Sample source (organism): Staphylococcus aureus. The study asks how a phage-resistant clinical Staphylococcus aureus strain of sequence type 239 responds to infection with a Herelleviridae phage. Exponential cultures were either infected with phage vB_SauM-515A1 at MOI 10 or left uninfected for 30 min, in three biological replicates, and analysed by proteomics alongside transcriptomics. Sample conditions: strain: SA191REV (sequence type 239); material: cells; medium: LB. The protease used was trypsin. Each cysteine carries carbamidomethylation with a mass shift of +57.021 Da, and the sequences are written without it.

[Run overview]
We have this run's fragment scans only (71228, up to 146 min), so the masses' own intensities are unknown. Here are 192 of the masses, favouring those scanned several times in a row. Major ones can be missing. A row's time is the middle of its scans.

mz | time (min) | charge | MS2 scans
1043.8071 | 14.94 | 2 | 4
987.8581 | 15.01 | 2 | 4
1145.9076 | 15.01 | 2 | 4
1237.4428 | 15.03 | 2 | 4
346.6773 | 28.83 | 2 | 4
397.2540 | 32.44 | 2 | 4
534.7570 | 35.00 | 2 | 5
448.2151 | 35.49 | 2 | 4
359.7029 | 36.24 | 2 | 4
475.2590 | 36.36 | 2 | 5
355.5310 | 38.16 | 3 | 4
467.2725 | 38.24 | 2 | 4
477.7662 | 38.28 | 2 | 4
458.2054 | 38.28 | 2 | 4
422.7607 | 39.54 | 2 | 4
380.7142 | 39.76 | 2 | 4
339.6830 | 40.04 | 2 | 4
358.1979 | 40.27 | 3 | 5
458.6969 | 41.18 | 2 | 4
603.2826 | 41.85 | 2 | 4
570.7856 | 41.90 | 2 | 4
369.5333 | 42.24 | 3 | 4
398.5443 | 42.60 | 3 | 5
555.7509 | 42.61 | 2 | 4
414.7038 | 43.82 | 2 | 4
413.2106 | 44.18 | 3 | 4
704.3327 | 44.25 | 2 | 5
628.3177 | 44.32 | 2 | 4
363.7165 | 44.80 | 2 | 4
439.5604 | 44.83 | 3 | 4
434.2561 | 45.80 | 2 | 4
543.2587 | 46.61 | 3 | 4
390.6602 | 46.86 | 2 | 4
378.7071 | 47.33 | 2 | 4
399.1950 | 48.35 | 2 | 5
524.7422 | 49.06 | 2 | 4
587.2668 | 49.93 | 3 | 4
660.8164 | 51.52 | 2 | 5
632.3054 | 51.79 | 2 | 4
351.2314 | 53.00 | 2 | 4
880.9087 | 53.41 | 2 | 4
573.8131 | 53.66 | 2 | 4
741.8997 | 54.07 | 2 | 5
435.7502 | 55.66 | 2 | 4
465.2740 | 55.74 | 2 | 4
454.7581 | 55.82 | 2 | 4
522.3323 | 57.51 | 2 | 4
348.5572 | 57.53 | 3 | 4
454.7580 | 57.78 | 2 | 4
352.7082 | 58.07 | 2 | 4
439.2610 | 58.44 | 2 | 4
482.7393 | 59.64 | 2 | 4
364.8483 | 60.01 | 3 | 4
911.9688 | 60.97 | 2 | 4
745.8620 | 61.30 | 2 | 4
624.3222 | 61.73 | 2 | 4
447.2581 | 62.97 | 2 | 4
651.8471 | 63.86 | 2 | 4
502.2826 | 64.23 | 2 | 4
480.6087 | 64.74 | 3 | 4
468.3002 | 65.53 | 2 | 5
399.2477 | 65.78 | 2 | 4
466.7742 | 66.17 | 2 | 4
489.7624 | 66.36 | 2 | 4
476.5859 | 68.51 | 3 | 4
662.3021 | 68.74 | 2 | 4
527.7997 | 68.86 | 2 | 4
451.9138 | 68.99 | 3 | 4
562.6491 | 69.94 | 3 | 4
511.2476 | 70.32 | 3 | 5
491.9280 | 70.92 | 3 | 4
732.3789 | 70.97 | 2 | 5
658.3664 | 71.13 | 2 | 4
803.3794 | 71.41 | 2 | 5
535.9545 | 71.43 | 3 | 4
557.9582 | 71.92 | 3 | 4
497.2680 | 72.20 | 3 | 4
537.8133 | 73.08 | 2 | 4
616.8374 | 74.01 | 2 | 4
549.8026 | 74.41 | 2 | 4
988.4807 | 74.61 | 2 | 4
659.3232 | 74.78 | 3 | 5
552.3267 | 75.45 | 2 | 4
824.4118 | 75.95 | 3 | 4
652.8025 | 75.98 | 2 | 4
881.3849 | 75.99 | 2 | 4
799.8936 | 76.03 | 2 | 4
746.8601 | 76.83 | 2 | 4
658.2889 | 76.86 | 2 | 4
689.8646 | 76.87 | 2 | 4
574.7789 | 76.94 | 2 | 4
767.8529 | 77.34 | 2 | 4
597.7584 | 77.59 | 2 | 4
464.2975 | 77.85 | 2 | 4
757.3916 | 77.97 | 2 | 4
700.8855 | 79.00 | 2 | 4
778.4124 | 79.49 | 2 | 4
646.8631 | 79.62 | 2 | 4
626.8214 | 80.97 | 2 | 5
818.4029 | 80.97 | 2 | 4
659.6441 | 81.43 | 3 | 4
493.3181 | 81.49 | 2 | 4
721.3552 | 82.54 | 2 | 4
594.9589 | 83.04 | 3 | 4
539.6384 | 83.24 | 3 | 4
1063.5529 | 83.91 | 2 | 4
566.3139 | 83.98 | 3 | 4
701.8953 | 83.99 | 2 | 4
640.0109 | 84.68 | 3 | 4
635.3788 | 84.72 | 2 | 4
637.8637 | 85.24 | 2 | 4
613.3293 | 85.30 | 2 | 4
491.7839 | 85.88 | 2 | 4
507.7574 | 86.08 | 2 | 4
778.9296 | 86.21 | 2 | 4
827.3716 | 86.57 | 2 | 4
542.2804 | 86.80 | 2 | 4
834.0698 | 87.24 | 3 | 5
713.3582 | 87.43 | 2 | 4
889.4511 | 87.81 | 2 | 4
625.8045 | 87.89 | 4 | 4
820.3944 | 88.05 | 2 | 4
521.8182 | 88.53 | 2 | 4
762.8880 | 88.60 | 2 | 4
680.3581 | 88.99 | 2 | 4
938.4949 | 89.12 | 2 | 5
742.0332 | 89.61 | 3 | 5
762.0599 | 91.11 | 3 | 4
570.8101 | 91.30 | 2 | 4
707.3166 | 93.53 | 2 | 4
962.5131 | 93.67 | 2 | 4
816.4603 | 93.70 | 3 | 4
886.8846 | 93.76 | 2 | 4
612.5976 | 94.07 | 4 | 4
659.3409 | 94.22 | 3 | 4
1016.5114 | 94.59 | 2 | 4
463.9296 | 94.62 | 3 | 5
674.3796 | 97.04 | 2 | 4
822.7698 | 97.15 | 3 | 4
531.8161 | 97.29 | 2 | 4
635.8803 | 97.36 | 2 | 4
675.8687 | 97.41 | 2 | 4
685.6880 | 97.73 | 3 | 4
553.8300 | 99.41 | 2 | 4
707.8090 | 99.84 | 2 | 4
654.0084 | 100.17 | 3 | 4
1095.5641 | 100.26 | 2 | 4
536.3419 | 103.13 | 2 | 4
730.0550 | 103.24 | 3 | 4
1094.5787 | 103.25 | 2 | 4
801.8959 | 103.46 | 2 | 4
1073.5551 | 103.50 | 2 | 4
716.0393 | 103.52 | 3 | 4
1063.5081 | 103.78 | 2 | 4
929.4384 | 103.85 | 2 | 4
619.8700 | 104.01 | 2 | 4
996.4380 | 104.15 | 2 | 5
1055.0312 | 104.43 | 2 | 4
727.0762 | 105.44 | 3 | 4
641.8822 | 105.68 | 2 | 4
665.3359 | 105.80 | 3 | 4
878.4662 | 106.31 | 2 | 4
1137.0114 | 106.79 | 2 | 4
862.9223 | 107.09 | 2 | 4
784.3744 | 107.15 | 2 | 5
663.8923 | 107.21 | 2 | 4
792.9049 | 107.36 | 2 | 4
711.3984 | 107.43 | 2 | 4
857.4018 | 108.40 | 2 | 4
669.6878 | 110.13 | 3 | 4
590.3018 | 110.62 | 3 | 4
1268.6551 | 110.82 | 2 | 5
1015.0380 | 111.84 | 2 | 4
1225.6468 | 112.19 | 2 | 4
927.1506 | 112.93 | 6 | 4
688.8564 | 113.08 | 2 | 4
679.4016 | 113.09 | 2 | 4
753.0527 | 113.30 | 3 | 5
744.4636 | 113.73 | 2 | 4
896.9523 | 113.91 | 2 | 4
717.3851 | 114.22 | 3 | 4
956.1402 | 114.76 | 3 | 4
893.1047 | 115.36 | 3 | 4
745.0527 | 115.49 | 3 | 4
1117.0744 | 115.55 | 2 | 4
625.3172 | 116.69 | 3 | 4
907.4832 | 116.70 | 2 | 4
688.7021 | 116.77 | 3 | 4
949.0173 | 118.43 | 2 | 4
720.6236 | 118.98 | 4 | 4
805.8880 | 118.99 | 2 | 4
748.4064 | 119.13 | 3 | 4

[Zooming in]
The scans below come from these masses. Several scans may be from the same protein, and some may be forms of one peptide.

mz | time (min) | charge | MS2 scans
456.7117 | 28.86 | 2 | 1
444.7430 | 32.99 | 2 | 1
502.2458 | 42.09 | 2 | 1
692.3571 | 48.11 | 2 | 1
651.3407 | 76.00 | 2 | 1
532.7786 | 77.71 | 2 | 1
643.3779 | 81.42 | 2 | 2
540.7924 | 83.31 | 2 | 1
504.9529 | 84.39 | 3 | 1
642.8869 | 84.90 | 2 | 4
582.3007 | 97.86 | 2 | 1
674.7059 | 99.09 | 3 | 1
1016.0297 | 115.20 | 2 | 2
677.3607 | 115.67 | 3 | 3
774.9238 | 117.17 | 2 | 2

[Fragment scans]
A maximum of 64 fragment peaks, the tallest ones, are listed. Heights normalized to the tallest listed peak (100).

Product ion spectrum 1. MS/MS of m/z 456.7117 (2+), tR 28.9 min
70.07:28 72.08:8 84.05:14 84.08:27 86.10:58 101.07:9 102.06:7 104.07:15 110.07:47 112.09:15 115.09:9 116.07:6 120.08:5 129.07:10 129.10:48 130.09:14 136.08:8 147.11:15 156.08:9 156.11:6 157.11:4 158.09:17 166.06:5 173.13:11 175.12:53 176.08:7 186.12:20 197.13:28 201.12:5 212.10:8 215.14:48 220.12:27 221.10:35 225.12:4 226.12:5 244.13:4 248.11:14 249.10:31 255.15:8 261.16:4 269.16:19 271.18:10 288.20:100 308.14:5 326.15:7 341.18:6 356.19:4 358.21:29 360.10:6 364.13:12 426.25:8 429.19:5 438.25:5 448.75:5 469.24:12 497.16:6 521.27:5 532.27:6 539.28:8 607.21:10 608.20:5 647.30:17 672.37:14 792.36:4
Ion assignments:
- y1, 175.12
- y2, 288.20
- y4, 532.27
- y5, 647.30
- y1-H2O, 157.11
- y1-NH3, 158.09
- y2-NH3, 271.18
- b2-H2O, 248.11
- b2-NH3, 249.10
- b3-NH3, 364.13
- b5-H2O, 607.21
- b5-NH3, 608.20
- a1, 101.07
- int DED, 360.10
- int HDED, 497.16
- imm. E-H2O, 84.05
- imm. L/I, 86.10
- imm. E, 102.06
- imm. H, 110.07
- imm. R-NH3, 112.09
Potential peptides:
1. QHDEDIR: very high, 99%
From: Na+/phosphate symporter (nptA, A0A7D5TPU9)

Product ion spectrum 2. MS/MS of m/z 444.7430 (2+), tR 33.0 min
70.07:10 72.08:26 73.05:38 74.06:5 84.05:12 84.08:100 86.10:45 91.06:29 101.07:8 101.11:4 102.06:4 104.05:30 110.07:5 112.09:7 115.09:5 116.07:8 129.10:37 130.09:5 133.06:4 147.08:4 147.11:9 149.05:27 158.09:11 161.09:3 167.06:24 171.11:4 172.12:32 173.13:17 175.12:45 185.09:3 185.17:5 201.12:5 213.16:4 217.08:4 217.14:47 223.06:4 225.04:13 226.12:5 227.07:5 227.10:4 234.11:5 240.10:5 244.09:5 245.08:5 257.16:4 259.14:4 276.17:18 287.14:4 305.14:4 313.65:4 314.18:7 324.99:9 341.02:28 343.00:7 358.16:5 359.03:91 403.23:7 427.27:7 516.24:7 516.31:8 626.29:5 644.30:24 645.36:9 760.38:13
Ion assignments:
- y1, 175.12
- y3, 403.23
- y4, 516.31
- y5, 645.36
- y6, 760.38
- y1-NH3, 158.09
- y2-NH3, 287.14
- b2-H2O, 226.12
- b2-NH3, 227.10
- a1, 101.11
- imm. V, 72.08
- imm. E-H2O, 84.05
- imm. K-NH3, 84.08
- imm. L/I, 86.10
- imm. E, 102.06
- imm. R-NH3, 112.09
Potential peptides:
1. KDEIVER: very high, 99%
From: Na+/phosphate symporter (nptA, A0A7D5TPU9)

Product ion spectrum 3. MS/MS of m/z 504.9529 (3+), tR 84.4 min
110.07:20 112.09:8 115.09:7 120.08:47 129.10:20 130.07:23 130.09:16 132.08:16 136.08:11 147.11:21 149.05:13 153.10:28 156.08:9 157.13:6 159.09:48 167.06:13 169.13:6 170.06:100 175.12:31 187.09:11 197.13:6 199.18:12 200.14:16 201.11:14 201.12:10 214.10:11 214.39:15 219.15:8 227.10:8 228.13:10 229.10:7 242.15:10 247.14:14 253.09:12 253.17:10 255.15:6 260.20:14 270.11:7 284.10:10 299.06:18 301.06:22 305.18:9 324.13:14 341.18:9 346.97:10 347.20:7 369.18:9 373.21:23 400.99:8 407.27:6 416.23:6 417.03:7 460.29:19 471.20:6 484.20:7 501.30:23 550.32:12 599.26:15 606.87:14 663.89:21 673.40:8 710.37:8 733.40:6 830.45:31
Ion assignments:
- y1, 175.12
- y6, 733.40
- y7, 830.45
- y9++, 550.32
- y10++, 606.87
- y11++, 663.89
- b2-NH3, 284.10
- imm. R-NH3, 112.09
- imm. F, 120.08
- imm. W, 159.09
Potential peptides:
1. WNIIRPPFNVTR: very high, 99%
From: Histidinol-phosphate aminotransferase (hisC, P67724)

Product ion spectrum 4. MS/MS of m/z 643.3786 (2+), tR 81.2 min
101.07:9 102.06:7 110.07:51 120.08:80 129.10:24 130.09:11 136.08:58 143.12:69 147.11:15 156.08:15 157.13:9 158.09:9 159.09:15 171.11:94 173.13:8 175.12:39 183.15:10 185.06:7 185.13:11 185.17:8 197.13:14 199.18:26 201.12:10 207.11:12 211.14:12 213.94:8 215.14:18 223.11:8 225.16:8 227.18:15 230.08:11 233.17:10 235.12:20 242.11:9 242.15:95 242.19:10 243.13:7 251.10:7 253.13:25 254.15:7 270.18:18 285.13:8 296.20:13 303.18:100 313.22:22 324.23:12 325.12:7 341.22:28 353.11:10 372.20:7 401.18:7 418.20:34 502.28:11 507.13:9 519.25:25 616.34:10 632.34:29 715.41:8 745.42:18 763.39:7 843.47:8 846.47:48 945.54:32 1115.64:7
Ion assignments:
- y1, 175.12
- y3, 303.18
- y4, 418.20
- y5, 519.25
- y6, 632.34
- y7, 745.42
- y8, 846.47
- y9, 945.54
- y11, 1115.64
- b2, 171.11
- b3, 242.15
- b4, 341.22
- y1-NH3, 158.09
- y4-NH3, 401.18
- a2, 143.12
- a4, 313.22
- int VT-CO, 173.13
- int TL-H2O, 197.13
- int LI-CO, 199.18
- int VT, 201.12
- int TL, 215.14
- int LI, 227.18
- int VAV, 270.18
Potential peptides:
1. AVAVVTLITN(deam)GAR: very high, 99%
From: Membrane protein (ACR79_13360, W8U6F6)

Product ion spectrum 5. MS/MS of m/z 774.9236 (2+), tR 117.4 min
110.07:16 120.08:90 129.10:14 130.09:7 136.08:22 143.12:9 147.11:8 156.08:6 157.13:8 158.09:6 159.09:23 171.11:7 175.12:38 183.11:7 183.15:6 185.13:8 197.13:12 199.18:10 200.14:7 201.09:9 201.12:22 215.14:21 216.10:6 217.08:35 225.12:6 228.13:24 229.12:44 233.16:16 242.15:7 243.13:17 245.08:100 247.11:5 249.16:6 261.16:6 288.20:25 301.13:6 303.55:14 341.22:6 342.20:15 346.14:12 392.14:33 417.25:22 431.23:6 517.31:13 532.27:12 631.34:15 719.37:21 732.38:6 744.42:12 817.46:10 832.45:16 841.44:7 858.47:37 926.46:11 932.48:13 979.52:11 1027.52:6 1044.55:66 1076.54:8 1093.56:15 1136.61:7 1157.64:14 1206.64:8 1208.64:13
Ion assignments:
- y1, 175.12
- y5, 517.31
- y7, 719.37
- y8, 832.45
- y9, 979.52
- y10, 1093.56
- y11, 1206.64
- b2, 229.12
- b3, 342.20
- y1-NH3, 158.09
- y10-NH3, 1076.54
- a2, 201.12
- int LLN, 341.22
- imm. F, 120.08
Potential peptides:
1. VELLNFISDAIASR selected as M+1: high, 90%
From: HTH-type transcriptional regulator rot (rot, Q99TA4)
Probably mixed in: DEFIWNLVDEIR, charge 2, m/z 774.89; its peaks: b2 245.08, y2 288.20, b3 392.14, y3 417.25, y4 532.27, y5 631.34, y6 744.42, y7 858.47, y8 1044.55

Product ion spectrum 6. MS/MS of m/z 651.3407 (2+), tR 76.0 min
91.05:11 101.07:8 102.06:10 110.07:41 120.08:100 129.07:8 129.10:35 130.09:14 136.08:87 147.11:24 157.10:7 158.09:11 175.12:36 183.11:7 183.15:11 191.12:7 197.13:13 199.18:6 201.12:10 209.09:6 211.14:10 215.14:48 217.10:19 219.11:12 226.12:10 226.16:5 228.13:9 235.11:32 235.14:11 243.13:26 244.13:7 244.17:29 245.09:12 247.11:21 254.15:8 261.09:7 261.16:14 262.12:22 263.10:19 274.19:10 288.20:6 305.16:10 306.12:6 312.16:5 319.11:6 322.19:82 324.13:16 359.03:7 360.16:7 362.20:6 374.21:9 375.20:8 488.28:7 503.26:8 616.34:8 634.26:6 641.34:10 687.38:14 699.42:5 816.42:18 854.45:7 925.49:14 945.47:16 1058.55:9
Ion assignments: no ion series assigned
Potential peptides: not identified
Several fragments fit a peptide of similar m/z: EIIEEALEQAR, charge 2, m/z 650.84; its peaks: y1 175.12, b2 243.13, y3 374.21, y4 503.26, y5 616.34, y6 687.38, y7 816.42, y8 945.47, y9 1058.55

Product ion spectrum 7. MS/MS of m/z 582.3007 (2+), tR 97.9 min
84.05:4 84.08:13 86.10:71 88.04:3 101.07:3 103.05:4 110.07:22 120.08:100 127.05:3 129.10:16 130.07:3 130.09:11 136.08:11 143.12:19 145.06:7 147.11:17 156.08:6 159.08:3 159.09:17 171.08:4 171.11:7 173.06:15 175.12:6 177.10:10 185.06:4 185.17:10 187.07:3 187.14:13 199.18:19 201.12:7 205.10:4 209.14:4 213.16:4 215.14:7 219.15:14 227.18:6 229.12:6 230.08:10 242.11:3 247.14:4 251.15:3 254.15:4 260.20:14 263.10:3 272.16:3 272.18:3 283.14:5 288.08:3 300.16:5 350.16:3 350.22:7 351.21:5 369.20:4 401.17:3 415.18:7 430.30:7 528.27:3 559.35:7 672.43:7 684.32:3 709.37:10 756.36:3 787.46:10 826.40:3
Ion assignments:
- y1, 147.11
- y2, 260.20
- y4, 430.30
- y5, 559.35
- y6, 672.43
- y7, 787.46
- b2, 173.06
- b3, 230.08
- y1-H2O, 129.10
- y1-NH3, 130.09
- a1, 88.04
- a2, 145.06
- int EG-CO, 159.08
- int GF-CO, 177.10
- int EG, 187.07
- int IL-CO, 199.18
- int DL-CO, 201.12
- int GF, 205.10
- int IL, 227.18
- int DL, 229.12
- int FD, 263.10
- int LEG, 300.16
- int DLEG, 415.18
- imm. E-H2O, 84.05
- imm. K-NH3, 84.08
- imm. L/I, 86.10
- imm. F, 120.08
Potential peptides:
1. DGGFDLEGILK: very high, 99%
From: Histidinol-phosphate aminotransferase (hisC, P67724)
Probably mixed in: GITITSAATTAAWEGHR, charge 3, m/z 581.63; its peaks: b2 171.11, y1 175.12, b3 272.16, y3 369.20, y5 684.32, y7 826.40

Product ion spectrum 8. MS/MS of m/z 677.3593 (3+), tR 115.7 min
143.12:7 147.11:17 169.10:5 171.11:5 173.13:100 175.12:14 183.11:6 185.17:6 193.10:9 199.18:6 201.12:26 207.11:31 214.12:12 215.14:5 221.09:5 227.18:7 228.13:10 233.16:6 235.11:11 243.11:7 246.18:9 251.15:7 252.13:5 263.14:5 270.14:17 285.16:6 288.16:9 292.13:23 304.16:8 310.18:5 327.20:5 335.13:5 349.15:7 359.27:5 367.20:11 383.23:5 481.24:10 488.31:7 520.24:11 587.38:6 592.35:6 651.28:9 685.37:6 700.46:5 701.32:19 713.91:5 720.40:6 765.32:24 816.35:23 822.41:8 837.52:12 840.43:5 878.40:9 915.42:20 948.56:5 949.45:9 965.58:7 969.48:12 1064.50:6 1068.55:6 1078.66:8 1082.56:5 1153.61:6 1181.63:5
Ion assignments:
- y1, 147.11
- y2, 310.18
- y3, 367.20
- y4, 481.24
- y6, 701.32
- y7, 816.35
- y8, 915.42
- b2, 201.12
- b3, 288.16
- b2-H2O, 183.11
- b3-H2O, 270.14
- b4-H2O, 383.23
- a2, 173.13
- int VAG, 228.13
- int NVA, 285.16
- int LNV, 327.20
- int GYN, 335.13
Potential peptides:
1. LSSLLNVAGFIVDGYNGYK: very high, 99%
From: Membrane protein (ACR79_13360, W8U6F6)
Probably mixed in: NQITHIDFLAINMSEER, charge 3, m/z 677.67; its peaks: y1 175.12, b2 243.11, y2 304.16, y4 520.24, y5 651.28, y6 765.32, b7 822.41, y7 878.40, y8 949.45, b8 969.48, b9 1082.56, b10 1153.61

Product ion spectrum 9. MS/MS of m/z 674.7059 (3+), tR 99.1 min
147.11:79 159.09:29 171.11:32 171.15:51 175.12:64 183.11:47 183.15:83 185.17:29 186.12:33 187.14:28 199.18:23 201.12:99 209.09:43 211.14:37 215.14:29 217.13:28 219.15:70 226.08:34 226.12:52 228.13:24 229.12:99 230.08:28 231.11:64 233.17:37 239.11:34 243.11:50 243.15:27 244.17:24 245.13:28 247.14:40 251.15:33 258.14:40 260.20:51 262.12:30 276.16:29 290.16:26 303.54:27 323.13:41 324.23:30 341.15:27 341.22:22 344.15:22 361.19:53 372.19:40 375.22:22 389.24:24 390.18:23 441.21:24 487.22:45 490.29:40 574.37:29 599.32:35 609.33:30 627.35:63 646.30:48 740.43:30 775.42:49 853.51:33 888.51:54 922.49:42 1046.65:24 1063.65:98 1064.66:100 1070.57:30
Ion assignments: no ion series assigned
Potential peptides: none found

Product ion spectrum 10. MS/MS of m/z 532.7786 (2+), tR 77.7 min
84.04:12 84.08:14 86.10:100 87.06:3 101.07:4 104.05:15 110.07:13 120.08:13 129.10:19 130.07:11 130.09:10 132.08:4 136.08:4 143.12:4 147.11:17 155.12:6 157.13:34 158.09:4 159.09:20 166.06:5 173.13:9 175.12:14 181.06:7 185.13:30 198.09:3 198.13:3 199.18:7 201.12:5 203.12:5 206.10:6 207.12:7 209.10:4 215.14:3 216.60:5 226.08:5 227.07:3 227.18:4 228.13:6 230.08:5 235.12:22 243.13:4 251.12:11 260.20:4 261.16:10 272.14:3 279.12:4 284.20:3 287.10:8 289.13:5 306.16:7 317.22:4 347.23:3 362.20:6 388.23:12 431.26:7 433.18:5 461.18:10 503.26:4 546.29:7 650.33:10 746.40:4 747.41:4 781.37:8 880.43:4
Ion assignments:
- y1, 175.12
- y3, 388.23
- y4, 503.26
- y5, 650.33
- y6, 781.37
- y7, 880.43
- b2, 185.13
- b3, 284.20
- y1-NH3, 158.09
- y2-NH3, 272.14
- a2, 157.13
- int MF-CO, 251.12
- int MF, 279.12
- imm. L/I, 86.10
- imm. N, 87.06
- imm. M, 104.05
- imm. F, 120.08
Potential peptides:
1. LAVMFDVNR: high, 90%
From: Na+/phosphate symporter (nptA, A0A7D5TPU9)
Probably mixed in: QDPHAWLSLDNGIK, charge 3, m/z 531.94; its peaks: y1 147.11, y2 260.20, y3 317.22, y4 431.26, y5 546.29, y7 746.40

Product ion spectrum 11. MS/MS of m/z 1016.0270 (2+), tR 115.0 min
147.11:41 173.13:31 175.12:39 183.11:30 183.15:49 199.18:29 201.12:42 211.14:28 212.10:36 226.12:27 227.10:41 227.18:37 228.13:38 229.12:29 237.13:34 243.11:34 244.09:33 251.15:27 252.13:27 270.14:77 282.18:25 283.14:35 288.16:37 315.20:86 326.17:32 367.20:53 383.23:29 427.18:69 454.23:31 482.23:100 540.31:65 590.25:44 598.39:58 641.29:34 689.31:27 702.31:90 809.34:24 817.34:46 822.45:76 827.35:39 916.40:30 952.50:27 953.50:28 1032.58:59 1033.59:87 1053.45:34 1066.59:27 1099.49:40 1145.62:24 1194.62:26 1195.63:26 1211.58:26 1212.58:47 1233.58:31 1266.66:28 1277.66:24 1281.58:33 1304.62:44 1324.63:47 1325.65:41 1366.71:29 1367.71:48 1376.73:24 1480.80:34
Against scan 8, the neutral mass is about 0.98 Da heavier. The peaks in common include scan 8's b2, b3, y1 and y3. Moved by the same mass: that scan's y4 to 482.23, y6 to 702.31, y7 to 817.34, y8 to 916.40.
Ion assignments:
- y1, 147.11
- y3, 367.20
- y4, 482.23
- y6, 702.31
- y7, 817.34
- y8, 916.40
- y11, 1233.58
- y12, 1304.62
- b2, 201.12
- b3, 288.16
- b2-H2O, 183.11
- b3-H2O, 270.14
- b4-H2O, 383.23
- a2, 173.13
- int VAG, 228.13
Potential peptides:
1. LSSLLNVAGFIVDGYN(deam)GYK: very high, 99%
From: Membrane protein (ACR79_13360, W8U6F6)

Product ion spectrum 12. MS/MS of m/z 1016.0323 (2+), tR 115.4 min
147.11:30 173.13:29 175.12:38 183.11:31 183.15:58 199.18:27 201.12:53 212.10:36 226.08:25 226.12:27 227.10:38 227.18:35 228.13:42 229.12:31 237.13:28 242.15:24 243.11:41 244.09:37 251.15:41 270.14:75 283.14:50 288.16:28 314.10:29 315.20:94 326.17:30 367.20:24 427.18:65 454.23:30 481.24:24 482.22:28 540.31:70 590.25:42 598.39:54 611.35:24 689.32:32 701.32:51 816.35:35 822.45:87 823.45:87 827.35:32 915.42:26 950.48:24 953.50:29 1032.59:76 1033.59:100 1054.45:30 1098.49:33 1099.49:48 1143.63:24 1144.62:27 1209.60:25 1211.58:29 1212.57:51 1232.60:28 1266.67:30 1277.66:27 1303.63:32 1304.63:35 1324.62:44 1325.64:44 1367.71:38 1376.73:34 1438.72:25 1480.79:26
Ion assignments:
- y1, 147.11
- y3, 367.20
- y4, 481.24
- y6, 701.32
- y7, 816.35
- y8, 915.42
- y11, 1232.60
- y12, 1303.63
- b2, 201.12
- b3, 288.16
- y18-NH3++, 950.48
- b2-H2O, 183.11
- b3-H2O, 270.14
- a2, 173.13
- int VAG, 228.13
- y12 M+1, 1304.63
Potential peptides:
1. LSSLLNVAGFIVDGYNGYK selected as M+1: high, 95%
From: Membrane protein (ACR79_13360, W8U6F6)

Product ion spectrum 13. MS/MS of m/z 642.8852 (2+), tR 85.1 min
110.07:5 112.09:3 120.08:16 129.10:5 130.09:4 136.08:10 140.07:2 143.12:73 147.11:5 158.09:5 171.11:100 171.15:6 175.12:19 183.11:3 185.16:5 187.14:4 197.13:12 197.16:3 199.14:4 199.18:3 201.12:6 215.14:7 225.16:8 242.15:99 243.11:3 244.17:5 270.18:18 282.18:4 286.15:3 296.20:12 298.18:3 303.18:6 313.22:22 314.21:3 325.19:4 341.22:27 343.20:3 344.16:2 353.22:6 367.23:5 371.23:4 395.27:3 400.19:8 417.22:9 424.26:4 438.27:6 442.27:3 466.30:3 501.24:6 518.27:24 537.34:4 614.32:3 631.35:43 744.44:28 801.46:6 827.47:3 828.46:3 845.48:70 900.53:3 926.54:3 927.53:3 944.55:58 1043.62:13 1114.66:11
Compared with scan 4, the neutral mass is about 0.99 Da lighter. Shared peaks include that scan's b2, b3, b4, y1 and y3. Moved by the same mass: scan 4's y4 to 417.22, y5 to 518.27, y6 to 631.35, y7 to 744.44, y8 to 845.48.
Ion assignments:
- y1, 175.12
- y3, 303.18
- y4, 417.22
- y5, 518.27
- y6, 631.35
- y7, 744.44
- y8, 845.48
- y9, 944.55
- y10, 1043.62
- y11, 1114.66
- b2, 171.11
- b3, 242.15
- b4, 341.22
- y1-NH3, 158.09
- y3-NH3, 286.15
- y4-NH3, 400.19
- y5-NH3, 501.24
- y6-NH3, 614.32
- y8-H2O, 827.47
- y8-NH3, 828.46
- y9-H2O, 926.54
- y9-NH3, 927.53
- a2, 143.12
- a4, 313.22
- int VV-CO, 171.15
- int VT-H2O, 183.11
- int TL-CO, 187.14
- int TL-H2O, 197.13
- int VV, 199.14
- int VT, 201.12
- int TL, 215.14
- int NGA, 243.11
- int VAV, 270.18
- int VTL-H2O, 296.20
- int VTL, 314.21
- int TNGA, 344.16
- int AVVT, 371.23
- int LITN, 442.27
- imm. R-NH3, 112.09
Potential peptides:
1. AVAVVTLITNGAR: very high, 99%
From: Membrane protein (ACR79_13360, W8U6F6)

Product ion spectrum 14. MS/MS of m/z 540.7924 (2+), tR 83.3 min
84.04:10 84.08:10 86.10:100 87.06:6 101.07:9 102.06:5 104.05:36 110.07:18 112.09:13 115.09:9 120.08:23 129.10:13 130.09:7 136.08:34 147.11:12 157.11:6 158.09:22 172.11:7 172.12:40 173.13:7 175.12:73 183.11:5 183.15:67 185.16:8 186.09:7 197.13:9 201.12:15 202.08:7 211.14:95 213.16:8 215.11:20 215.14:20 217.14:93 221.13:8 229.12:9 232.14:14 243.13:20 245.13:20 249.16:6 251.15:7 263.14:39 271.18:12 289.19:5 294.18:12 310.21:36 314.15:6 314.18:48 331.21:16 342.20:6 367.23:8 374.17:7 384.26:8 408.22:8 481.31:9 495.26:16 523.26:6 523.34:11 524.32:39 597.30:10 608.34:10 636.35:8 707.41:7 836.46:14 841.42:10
Ion assignments:
- y1, 147.11
- y2, 294.18
- y3, 408.22
- y4, 495.26
- y5, 608.34
- y6, 707.41
- y7, 836.46
- b2, 245.13
- b3, 374.17
- y1-H2O, 129.10
- y1-NH3, 130.09
- a2, 217.14
- int LEV, 342.20
- imm. E-H2O, 84.04
- imm. K-NH3, 84.08
- imm. L/I, 86.10
- imm. N, 87.06
- imm. E, 102.06
- imm. M, 104.05
- imm. F, 120.08
Potential peptides:
1. MLEVLSNFK: very high, 99%
From: Histidinol-phosphate aminotransferase (hisC, P67724)

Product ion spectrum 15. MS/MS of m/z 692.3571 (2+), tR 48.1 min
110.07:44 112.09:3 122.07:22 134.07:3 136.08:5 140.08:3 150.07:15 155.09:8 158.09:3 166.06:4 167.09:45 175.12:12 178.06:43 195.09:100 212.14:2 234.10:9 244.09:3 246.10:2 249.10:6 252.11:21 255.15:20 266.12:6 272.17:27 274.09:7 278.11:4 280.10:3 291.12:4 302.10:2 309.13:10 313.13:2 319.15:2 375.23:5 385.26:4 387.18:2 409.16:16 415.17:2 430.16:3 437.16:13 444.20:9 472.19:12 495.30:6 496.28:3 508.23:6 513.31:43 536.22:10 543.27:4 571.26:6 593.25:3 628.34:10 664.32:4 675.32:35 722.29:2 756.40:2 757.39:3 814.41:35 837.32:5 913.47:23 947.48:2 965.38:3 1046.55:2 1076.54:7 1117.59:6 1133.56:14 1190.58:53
Ion assignments:
- y1, 175.12
- y3, 375.23
- y8, 947.48
- y9, 1046.55
- y10, 1117.59
- b2, 266.12
- y1-NH3, 158.09
- b2-NH3, 249.10
- b3-H2O, 319.15
- b11-H2O, 1190.58
- imm. H, 110.07
- imm. R-NH3, 112.09
Potential peptides:
1. HQAVETINDSIR selected as M+1: low, 55%
From: Na+/phosphate symporter (nptA, A0A7D5TPU9), if the peptide is right

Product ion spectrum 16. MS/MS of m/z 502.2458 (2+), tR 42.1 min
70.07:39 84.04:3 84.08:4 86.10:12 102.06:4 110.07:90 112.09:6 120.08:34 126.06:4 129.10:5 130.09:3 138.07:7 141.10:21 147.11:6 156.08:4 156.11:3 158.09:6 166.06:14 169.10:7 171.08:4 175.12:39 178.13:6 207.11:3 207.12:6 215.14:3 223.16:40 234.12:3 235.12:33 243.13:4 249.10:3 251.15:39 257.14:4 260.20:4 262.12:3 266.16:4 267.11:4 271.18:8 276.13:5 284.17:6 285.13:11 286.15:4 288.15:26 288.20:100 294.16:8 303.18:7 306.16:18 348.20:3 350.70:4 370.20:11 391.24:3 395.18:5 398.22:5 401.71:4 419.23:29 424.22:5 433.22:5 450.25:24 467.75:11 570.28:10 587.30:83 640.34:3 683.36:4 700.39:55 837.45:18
Ion assignments:
- y1, 147.11
- y2, 284.17
- y5, 640.34
- y1-H2O, 129.10
- y1-NH3, 130.09
- y2-H2O, 266.16
- a1, 102.06
- imm. E-H2O, 84.04
- imm. K-NH3, 84.08
- imm. L/I, 86.10
- imm. H, 110.07
- imm. F, 120.08
Potential peptides:
1. ESFNIEHK: high, 90%
From: Na+/phosphate symporter (nptA, A0A7D5TPU9)

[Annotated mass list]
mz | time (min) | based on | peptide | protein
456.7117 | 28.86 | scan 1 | QHDEDIR | nptA
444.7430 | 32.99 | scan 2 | KDEIVER | nptA
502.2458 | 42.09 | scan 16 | ESFNIEHK | nptA
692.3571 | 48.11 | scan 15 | HQAVETINDSIR selected as M+1 (uncertain) | nptA, if the peptide is right
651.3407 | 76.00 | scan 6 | no label | -
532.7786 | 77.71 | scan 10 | LAVMFDVNR | nptA
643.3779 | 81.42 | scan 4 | AVAVVTLITN(deam)GAR | Membrane protein (W8U6F6)
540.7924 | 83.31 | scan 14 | MLEVLSNFK | hisC
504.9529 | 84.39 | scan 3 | WNIIRPPFNVTR | hisC
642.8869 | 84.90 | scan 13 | AVAVVTLITNGAR | Membrane protein (W8U6F6)
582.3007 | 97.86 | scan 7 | DGGFDLEGILK | hisC
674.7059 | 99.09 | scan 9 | no label | -
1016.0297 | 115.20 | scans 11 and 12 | LSSLLNVAGFIVDGYN(deam)GYK | Membrane protein (W8U6F6)
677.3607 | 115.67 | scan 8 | LSSLLNVAGFIVDGYNGYK | Membrane protein (W8U6F6)
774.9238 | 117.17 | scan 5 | VELLNFISDAIASR selected as M+1 | rot

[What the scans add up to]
- Scans 1, 2, 10 and 16: 4 peptides of Na+/phosphate symporter (nptA, A0A7D5TPU9). These scans cover residues 410-418, 437-443, 478-484 and 487-494 of its 555 residues. Scan 15 may belong here too.
- Scans 3, 7 and 14: 3 peptides of Histidinol-phosphate aminotransferase (hisC, P67724). These scans cover residues 135-145, 243-254 and 342-350 of its 352 residues.
- Scans 4, 8, 11, 12 and 13: 2 peptides of Membrane protein (ACR79_13360, W8U6F6). These scans cover residues 10-28 and 65-77 of its 89 residues.